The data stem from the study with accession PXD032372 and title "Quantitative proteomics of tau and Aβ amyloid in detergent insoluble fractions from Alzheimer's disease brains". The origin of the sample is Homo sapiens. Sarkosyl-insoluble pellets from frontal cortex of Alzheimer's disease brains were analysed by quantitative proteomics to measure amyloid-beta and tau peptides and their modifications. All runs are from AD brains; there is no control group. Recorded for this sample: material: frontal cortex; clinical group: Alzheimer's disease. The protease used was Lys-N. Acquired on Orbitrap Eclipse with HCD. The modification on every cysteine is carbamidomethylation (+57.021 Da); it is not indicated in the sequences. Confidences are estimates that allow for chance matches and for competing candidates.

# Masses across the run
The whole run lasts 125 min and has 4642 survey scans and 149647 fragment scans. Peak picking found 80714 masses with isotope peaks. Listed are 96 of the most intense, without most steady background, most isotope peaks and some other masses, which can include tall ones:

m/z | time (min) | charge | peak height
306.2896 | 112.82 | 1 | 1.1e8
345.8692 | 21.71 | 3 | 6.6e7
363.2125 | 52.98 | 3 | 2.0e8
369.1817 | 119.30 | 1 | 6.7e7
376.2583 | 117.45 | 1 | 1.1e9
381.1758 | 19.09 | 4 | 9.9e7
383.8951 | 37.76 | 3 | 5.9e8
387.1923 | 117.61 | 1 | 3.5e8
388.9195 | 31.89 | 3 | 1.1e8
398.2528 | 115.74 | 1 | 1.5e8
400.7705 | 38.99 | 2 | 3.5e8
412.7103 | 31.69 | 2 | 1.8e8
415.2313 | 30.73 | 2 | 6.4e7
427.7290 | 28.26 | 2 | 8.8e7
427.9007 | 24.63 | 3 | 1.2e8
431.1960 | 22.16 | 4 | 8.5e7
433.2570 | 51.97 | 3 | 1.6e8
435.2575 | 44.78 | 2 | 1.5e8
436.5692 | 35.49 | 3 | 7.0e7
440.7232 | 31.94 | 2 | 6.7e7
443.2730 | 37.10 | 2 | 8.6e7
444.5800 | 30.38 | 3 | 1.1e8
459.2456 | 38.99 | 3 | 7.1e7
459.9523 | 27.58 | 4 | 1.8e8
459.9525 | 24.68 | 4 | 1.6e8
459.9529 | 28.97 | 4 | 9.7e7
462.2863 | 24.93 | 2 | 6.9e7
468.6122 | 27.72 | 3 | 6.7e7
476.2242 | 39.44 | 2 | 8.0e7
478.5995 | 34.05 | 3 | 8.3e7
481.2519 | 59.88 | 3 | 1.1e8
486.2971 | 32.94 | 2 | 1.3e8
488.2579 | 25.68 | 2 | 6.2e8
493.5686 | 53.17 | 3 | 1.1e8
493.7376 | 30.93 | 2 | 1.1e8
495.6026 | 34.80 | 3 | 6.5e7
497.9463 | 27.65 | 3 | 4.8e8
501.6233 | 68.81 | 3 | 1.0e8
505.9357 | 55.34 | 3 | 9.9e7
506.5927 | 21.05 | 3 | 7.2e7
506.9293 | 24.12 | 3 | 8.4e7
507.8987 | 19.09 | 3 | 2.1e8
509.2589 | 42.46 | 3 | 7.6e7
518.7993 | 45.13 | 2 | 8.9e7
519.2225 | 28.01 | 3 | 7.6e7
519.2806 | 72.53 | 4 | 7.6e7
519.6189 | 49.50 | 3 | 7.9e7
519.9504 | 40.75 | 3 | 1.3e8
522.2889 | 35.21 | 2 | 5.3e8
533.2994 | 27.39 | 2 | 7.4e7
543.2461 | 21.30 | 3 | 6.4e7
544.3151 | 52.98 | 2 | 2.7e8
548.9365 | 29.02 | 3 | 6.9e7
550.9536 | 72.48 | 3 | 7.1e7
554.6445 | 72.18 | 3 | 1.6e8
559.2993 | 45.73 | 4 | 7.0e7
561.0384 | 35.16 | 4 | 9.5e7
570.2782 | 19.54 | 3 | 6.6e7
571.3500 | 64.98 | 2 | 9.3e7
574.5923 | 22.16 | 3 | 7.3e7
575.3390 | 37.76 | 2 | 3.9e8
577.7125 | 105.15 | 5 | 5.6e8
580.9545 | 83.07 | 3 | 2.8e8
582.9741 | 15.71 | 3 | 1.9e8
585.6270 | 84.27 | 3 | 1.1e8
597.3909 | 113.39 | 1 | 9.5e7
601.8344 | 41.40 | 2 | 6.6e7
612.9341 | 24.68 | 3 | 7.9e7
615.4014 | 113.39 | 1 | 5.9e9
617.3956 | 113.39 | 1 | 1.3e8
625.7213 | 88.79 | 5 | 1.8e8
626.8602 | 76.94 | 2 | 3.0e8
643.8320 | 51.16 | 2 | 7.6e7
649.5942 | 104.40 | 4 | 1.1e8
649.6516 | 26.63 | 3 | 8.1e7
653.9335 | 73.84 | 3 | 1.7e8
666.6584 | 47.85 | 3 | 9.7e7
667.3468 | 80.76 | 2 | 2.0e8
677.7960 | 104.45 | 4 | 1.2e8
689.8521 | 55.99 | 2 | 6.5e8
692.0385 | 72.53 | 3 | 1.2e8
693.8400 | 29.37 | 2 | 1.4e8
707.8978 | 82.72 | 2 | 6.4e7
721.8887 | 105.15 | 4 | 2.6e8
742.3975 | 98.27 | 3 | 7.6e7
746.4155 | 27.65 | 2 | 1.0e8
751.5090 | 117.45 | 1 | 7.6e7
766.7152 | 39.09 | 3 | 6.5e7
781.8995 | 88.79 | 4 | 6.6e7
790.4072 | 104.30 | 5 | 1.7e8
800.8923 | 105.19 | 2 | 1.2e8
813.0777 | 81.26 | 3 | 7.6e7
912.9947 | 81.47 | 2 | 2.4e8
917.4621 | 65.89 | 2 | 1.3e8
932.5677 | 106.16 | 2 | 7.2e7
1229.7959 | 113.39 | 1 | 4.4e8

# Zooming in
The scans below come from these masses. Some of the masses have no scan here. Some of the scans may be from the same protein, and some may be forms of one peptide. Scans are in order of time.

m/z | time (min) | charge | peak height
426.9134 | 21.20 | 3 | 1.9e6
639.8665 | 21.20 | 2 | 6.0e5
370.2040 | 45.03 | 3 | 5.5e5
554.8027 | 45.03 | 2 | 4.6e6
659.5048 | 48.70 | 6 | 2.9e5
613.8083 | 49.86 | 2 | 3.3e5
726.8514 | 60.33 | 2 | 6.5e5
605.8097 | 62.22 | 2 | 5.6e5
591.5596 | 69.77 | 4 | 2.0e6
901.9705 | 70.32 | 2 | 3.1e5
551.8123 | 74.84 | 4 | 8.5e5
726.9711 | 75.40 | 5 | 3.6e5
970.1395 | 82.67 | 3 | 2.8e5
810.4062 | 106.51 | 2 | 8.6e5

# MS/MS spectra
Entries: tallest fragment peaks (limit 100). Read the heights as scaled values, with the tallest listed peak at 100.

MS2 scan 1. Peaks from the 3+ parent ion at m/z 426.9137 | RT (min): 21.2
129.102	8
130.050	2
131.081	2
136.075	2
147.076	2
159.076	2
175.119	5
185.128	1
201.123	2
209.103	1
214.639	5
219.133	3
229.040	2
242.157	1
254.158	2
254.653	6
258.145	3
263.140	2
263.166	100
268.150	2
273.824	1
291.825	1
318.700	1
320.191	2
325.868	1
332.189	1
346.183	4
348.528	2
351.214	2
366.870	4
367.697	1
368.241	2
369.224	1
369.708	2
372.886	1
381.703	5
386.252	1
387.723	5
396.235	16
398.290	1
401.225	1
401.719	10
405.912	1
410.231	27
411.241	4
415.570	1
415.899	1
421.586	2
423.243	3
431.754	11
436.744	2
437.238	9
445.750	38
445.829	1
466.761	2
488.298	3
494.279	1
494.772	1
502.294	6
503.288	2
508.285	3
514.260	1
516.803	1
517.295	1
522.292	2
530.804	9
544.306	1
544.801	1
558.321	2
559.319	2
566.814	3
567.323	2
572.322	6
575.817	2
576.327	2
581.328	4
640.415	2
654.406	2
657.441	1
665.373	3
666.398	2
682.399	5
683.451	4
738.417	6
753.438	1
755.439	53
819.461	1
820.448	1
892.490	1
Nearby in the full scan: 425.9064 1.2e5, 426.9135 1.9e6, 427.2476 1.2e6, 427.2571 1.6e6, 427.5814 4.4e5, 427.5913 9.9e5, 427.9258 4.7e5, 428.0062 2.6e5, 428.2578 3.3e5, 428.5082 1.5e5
Interpreted peaks:
m/z 445.750: b9²⁺
m/z 410.231: b8²⁺
m/z 396.235: int PRAA
m/z 401.719: b8-NH3²⁺
m/z 530.804: b11²⁺
m/z 437.238: b9-NH3²⁺
m/z 572.322: b12-H2O²⁺
m/z 502.294: b10²⁺
m/z 682.399: b7
m/z 581.328: b12²⁺
m/z 665.373: b7-NH3
m/z 258.145: y3-H2O
m/z 219.133: y2
m/z 566.814: y12-H2O²⁺
m/z 575.817: y12²⁺
m/z 254.158: b5-NH3²⁺
m/z 522.292: b11-NH3²⁺
m/z 436.744: b9-H2O²⁺
m/z 201.123: y2-H2O
m/z 654.406: a7
m/z 819.461: b8
m/z 401.225: b8-H2O²⁺
Assignment: KPRAASAHAIGTV (0.99)
Source protein: cAMP-dependent protein kinase type II-beta regulatory subunit (PRKAR2B, P31323)

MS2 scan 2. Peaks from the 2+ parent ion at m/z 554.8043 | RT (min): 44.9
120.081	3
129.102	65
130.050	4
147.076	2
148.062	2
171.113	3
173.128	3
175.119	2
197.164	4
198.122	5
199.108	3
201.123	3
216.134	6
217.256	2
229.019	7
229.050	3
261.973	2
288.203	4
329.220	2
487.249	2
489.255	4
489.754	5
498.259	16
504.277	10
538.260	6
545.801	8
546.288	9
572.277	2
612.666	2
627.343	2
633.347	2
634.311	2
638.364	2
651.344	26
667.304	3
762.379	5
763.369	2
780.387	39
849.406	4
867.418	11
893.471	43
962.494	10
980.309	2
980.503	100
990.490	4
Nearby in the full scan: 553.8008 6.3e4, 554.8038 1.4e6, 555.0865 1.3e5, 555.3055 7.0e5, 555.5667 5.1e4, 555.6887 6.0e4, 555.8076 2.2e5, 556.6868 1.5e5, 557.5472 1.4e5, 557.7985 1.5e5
Interpreted peaks:
m/z 980.503: y8
m/z 893.471: y7
m/z 780.387: y6
m/z 651.344: y5
m/z 962.494: y8-H2O
m/z 504.277: y4
m/z 546.288: precursor-NH3²⁺
m/z 545.801: precursor-H2O²⁺
m/z 216.134: b2
m/z 762.379: y6-H2O
m/z 198.122: b2-H2O
m/z 489.754: b8²⁺+i
m/z 288.203: y2
m/z 489.255: b8²⁺
m/z 120.081: Imm-F
m/z 201.123: int SL
m/z 199.108: b2-NH3
m/z 173.128: int SL-CO
m/z 329.220: b3
m/z 487.249: y4-NH3
Assignment: KSLEFSERL (0.99)
Source protein: cAMP-dependent protein kinase type II-beta regulatory subunit (PRKAR2B, P31323)

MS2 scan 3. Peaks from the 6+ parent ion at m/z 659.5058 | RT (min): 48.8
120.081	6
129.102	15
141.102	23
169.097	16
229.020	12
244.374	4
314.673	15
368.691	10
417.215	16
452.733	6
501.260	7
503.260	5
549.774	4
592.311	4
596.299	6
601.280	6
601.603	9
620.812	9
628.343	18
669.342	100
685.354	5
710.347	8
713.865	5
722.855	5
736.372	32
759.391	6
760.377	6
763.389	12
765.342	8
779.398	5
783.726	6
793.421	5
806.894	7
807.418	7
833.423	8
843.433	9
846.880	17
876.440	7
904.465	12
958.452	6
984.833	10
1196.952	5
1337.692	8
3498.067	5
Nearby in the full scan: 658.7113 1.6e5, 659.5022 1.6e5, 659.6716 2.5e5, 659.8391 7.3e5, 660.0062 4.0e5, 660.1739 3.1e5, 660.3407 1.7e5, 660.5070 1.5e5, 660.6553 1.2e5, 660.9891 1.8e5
Interpreted peaks: nothing assigned
Assignment: none found

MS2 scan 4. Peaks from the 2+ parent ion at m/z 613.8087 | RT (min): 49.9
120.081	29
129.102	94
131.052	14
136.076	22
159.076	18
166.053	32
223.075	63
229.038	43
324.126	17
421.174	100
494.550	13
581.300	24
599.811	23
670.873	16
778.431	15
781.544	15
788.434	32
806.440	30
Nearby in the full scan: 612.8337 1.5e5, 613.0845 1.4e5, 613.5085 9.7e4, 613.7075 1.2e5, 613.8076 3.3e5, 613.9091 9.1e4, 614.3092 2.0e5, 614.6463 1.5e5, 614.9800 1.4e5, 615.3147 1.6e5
Interpreted peaks:
m/z 421.174: y4
m/z 223.075: y2
m/z 788.434: b8-H2O
m/z 166.053: y1
m/z 806.440: b8
m/z 120.081: Imm-F
m/z 159.076: y2-CH4SO
m/z 324.126: y3
Assignment: KVSFTGSVPTGM(ox) (0.90)
Source protein: 4-trimethylaminobutyraldehyde dehydrogenase (ALDH9A1, P49189)

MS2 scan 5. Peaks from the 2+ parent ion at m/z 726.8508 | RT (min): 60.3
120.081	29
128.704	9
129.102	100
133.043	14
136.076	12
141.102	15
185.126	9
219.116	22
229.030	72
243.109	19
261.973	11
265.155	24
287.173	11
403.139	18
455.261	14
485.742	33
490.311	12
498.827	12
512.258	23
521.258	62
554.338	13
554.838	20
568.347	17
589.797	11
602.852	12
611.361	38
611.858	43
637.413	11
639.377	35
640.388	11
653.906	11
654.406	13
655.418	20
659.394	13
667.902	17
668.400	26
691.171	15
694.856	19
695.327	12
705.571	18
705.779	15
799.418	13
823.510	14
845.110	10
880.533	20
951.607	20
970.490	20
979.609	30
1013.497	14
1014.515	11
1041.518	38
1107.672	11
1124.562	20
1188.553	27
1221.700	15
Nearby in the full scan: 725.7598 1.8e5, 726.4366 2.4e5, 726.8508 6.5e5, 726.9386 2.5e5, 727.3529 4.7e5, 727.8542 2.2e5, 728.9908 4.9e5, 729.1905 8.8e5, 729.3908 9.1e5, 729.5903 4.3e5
Interpreted peaks:
m/z 521.258: b11²⁺
m/z 1041.518: b11
m/z 639.377: b7
m/z 485.742: b10²⁺
m/z 120.081: Imm-F
m/z 1188.553: b12
m/z 265.155: y2
m/z 512.258: b11-H2O²⁺
m/z 970.490: b10
m/z 1124.562: b12-CH4SO
m/z 694.856: precursor-CH4SO²⁺
m/z 243.109: int GNA
m/z 403.139: int ACGN
m/z 568.347: b6
m/z 133.043: Imm-C(cam)
m/z 455.261: b5
m/z 799.418: b8
m/z 287.173: b3
Assignment: KSAPALACGNAM(ox)VF (0.99)
Source protein: 4-trimethylaminobutyraldehyde dehydrogenase (ALDH9A1, P49189)

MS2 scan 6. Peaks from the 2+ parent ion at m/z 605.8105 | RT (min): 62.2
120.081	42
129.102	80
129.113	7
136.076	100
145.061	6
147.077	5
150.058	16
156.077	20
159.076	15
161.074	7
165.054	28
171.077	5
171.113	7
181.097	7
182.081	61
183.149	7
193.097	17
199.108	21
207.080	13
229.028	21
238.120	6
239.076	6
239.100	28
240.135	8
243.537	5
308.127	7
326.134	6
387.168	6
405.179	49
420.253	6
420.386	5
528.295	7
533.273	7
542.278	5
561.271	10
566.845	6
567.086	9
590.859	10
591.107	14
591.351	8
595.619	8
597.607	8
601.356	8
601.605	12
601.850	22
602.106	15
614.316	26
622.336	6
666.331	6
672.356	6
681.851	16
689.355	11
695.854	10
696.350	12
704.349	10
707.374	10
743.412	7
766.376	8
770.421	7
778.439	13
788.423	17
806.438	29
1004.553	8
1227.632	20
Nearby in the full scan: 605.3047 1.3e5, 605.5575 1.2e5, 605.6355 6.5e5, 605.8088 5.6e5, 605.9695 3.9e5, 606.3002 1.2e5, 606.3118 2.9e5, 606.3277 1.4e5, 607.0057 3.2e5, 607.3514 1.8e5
Relative to scan 4, the neutral mass is about 16.00 Da lighter. The peaks in common include scan 4's b8. Shifted by that mass: that scan's y1 to 150.058, y2 to 207.080, y3 to 308.127, y4 to 405.179.
Interpreted peaks:
m/z 405.179: y4
m/z 120.081: Imm-F
m/z 806.438: b8
m/z 788.423: b8-H2O
m/z 150.058: y1
m/z 207.080: y2
m/z 778.439: a8
m/z 689.355: b7-H2O
m/z 707.374: b7
m/z 308.127: y3
m/z 387.168: y4-H2O
Assignment: KVSFTGSVPTGM (0.90)
Source protein: 4-trimethylaminobutyraldehyde dehydrogenase (ALDH9A1, P49189)

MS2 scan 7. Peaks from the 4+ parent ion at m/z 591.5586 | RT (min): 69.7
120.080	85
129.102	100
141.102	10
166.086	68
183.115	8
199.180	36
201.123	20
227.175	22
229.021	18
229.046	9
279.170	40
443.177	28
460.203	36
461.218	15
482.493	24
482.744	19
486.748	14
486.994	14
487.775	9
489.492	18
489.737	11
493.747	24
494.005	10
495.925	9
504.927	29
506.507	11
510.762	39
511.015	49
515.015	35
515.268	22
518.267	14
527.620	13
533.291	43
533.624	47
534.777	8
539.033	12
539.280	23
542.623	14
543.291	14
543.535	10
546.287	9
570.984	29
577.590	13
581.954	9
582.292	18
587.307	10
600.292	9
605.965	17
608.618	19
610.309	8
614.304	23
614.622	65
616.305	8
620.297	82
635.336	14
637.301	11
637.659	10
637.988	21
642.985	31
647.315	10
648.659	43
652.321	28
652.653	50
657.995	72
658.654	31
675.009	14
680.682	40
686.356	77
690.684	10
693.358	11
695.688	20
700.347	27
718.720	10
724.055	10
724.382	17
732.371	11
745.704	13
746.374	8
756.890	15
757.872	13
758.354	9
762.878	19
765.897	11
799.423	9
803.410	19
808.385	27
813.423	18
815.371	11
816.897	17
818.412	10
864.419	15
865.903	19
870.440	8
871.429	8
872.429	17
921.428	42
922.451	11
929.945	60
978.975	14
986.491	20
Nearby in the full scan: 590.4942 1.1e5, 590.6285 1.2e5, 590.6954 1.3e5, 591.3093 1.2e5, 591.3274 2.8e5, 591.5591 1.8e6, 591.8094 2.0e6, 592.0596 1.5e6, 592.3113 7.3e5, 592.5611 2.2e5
Interpreted peaks:
m/z 120.080: Imm-F
m/z 620.297: b15³⁺
m/z 657.995: b16³⁺
m/z 166.086: y1
m/z 929.945: b15²⁺
m/z 921.428: b15-NH3²⁺
m/z 279.170: y2
m/z 460.203: b4
m/z 443.177: b4-NH3
m/z 808.385: b13²⁺
m/z 695.688: b17³⁺
m/z 986.491: b16²⁺
m/z 582.292: b14³⁺+i
m/z 872.429: b14²⁺
m/z 635.336: y15³⁺
m/z 745.704: y18³⁺
m/z 587.307: precursor-NH3⁴⁺
m/z 581.954: b14³⁺
m/z 610.309: y10-NH3²⁺
Assignment: KTDDQRNRLQEACKDILLF (0.90)
Source protein: cAMP-dependent protein kinase type II-beta regulatory subunit (PRKAR2B, P31323)

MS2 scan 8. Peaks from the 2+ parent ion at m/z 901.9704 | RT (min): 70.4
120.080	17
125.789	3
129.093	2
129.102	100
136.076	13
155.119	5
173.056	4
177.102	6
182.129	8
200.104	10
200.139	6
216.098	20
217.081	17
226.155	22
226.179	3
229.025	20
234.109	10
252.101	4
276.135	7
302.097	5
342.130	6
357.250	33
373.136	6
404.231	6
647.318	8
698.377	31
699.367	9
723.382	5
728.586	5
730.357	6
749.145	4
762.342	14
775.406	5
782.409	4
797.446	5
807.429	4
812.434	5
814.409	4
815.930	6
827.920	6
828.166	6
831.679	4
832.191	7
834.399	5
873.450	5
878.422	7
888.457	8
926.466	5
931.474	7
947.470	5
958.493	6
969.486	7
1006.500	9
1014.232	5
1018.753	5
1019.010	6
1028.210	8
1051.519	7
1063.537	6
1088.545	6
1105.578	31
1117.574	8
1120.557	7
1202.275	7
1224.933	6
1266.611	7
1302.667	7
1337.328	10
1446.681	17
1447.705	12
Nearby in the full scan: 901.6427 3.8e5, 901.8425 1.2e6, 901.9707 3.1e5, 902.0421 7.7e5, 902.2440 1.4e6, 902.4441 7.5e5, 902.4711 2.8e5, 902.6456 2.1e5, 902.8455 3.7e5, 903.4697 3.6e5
Interpreted peaks:
m/z 357.250: y3
m/z 1105.578: b10
m/z 698.377: y6
m/z 1446.681: b13
m/z 136.076: Imm-Y
m/z 1006.500: b9
m/z 1302.667: y12
m/z 730.357: b7
m/z 827.920: b15-NH3²⁺
m/z 342.130: int PED
m/z 1088.545: b10-NH3
m/z 797.446: y7
Assignment: KVLCGGDIYVPEDPKL (0.90)
Source protein: 4-trimethylaminobutyraldehyde dehydrogenase (ALDH9A1, P49189)

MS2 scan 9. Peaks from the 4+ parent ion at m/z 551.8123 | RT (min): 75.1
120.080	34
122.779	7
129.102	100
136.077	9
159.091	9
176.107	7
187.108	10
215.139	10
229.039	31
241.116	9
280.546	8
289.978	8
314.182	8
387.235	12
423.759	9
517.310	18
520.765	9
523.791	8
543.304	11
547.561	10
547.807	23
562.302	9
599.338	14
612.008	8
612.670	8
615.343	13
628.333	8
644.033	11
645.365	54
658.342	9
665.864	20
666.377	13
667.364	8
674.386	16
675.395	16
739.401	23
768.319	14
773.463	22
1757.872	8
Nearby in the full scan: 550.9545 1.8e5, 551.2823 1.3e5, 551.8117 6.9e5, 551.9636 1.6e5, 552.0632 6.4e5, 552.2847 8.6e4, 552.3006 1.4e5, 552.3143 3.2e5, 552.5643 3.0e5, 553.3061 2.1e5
Interpreted peaks:
m/z 645.365: y5
m/z 120.080: Imm-F
m/z 547.807: precursor-NH3⁴⁺+i
m/z 739.401: y12²⁺
m/z 773.463: y6
m/z 665.864: y11²⁺
m/z 517.310: y4
m/z 599.338: b5
m/z 615.343: y10²⁺
m/z 387.235: y6²⁺
m/z 547.561: precursor-NH3⁴⁺
m/z 241.116: b2-NH3
m/z 658.342: b11-NH3²⁺
m/z 612.008: y15³⁺
m/z 314.182: y5-H2O²⁺
m/z 628.333: y5-NH3
Assignment: KEILDKFTEEVVKQTQRI (0.90)
Source protein: 4-trimethylaminobutyraldehyde dehydrogenase (ALDH9A1, P49189)

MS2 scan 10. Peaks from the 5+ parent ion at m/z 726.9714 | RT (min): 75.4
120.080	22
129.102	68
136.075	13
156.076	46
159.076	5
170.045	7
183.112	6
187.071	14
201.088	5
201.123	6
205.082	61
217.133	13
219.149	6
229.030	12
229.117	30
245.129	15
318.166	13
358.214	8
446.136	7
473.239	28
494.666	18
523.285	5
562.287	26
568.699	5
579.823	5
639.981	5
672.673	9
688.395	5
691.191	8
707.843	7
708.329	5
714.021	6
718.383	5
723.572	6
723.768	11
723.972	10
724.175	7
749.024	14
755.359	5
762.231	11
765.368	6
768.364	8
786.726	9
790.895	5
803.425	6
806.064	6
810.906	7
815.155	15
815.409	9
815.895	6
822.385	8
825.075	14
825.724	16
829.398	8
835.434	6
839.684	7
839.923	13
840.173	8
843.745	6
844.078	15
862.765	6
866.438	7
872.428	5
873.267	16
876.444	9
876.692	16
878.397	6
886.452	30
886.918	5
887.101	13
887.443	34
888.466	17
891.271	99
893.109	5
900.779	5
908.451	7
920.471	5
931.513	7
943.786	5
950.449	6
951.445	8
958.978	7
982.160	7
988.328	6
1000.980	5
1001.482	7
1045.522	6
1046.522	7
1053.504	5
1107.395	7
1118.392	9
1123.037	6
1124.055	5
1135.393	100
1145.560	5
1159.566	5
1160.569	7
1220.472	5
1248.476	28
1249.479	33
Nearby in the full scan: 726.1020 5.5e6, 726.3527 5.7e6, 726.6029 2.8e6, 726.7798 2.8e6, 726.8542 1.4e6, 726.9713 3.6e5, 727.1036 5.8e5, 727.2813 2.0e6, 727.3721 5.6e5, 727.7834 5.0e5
Interpreted peaks:
m/z 156.076: y1
m/z 120.080: Imm-F
m/z 749.024: y19³⁺
m/z 825.075: y21³⁺
m/z 136.075: Imm-Y
m/z 723.768: precursor-NH3⁵⁺+i
m/z 723.972: precursor-NH3⁵⁺+2i
m/z 786.726: y20³⁺
m/z 672.673: y17³⁺
m/z 358.214: b3-NH3
m/z 958.978: y16²⁺
m/z 908.451: y15²⁺
m/z 931.513: b8
m/z 724.175: precursor-NH3⁵⁺+3i
m/z 862.765: y22³⁺
m/z 950.449: y16-NH3²⁺
m/z 723.572: precursor-NH3⁵⁺
m/z 1123.037: y19²⁺
m/z 803.425: b7
m/z 523.285: b9²⁺
m/z 688.395: b6
m/z 579.823: b10²⁺
m/z 900.779: y23³⁺
Assignment: KFVVDVDKNIDINDVTPNCRVALRNDSYTLH (0.90)
Source protein: 26S proteasome regulatory subunit 8 (PSMC5, P62195)

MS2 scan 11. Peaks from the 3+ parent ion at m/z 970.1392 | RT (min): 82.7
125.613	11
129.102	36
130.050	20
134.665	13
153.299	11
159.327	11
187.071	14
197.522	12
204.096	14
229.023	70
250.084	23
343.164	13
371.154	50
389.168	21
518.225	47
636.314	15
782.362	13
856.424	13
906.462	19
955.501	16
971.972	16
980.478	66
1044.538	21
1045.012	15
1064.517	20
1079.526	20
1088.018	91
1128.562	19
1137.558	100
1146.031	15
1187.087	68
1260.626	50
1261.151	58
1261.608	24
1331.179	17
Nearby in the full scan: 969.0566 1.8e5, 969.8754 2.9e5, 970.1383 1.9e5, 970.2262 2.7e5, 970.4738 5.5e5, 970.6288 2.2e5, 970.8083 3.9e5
Interpreted peaks:
m/z 1137.558: y22²⁺
m/z 1088.018: y21²⁺
m/z 1187.087: y23²⁺
m/z 980.478: y19²⁺
m/z 371.154: b4-H2O
m/z 1260.626: y24²⁺
m/z 518.225: b5-H2O
m/z 389.168: b4
m/z 130.050: b1
m/z 1079.526: y21-NH3²⁺
m/z 1128.562: y22-H2O²⁺
m/z 971.972: y19-NH3²⁺
m/z 187.071: int AD
Assignment: (ac)-STGTFVVSQPLNYRGGARVEPADASGTE (0.60) / another sequence or form (0.40)
Source protein: 4-trimethylaminobutyraldehyde dehydrogenase (ALDH9A1, P49189), if the peptide is right

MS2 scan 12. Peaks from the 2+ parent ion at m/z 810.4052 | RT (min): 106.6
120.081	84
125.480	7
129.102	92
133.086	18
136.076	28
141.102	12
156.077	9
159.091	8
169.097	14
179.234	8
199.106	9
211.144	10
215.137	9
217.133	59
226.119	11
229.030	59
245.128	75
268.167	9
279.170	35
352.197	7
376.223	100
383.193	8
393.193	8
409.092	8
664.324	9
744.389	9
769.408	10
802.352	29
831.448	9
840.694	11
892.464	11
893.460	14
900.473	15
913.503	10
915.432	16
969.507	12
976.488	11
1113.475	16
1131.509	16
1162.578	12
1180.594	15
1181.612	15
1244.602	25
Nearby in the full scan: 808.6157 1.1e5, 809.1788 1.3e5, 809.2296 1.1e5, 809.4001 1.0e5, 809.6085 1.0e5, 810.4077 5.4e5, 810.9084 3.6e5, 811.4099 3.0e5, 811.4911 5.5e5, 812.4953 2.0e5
Interpreted peaks:
m/z 376.223: y3
m/z 120.081: Imm-F
m/z 279.170: y2
m/z 802.352: b6
m/z 136.076: Imm-Y
m/z 1244.602: b10
m/z 915.432: b7
m/z 1131.509: b9
m/z 1113.475: b9-H2O
m/z 1180.594: b10-CH4SO
m/z 1181.612: y10
Assignment: KM(ox)YESFIESLPFL (0.99)
Source protein: cAMP-dependent protein kinase type II-beta regulatory subunit (PRKAR2B, P31323)

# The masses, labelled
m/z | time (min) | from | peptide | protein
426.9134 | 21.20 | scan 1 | KPRAASAHAIGTV | PRKAR2B
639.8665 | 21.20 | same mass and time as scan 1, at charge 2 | KPRAASAHAIGTV | PRKAR2B
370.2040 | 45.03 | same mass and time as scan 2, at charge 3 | KSLEFSERL | PRKAR2B
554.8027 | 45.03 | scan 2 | KSLEFSERL | PRKAR2B
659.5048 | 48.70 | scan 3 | unlabelled | -
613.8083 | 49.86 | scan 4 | KVSFTGSVPTGM(ox) | ALDH9A1
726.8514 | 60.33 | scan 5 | KSAPALACGNAM(ox)VF | ALDH9A1
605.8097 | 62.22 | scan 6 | KVSFTGSVPTGM | ALDH9A1
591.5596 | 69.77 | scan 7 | KTDDQRNRLQEACKDILLF | PRKAR2B
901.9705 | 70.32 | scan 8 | KVLCGGDIYVPEDPKL | ALDH9A1
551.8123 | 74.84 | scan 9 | KEILDKFTEEVVKQTQRI | ALDH9A1
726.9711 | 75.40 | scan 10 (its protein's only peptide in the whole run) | KFVVDVDKNIDINDVTPNCRVALRNDSYTLH | PSMC5 (rests on one peptide)
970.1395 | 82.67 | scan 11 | (ac)-STGTFVVSQPLNYRGGARVEPADASGTE (uncertain) | ALDH9A1, if the peptide is right
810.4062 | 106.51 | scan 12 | KM(ox)YESFIESLPFL | PRKAR2B

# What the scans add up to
- Scans 1, 2, 7 and 12: 4 peptides of cAMP-dependent protein kinase type II-beta regulatory subunit (PRKAR2B, P31323). These scans cover residues 137-155, 265-286 and 359-371 of its 418 residues.
- Scans 4, 5, 6, 8 and 9: 4 peptides of 4-trimethylaminobutyraldehyde dehydrogenase (ALDH9A1, P49189). These scans cover residues 166-179, 227-238, 298-315 and 352-367 of its 494 residues. Scan 11 may belong here too.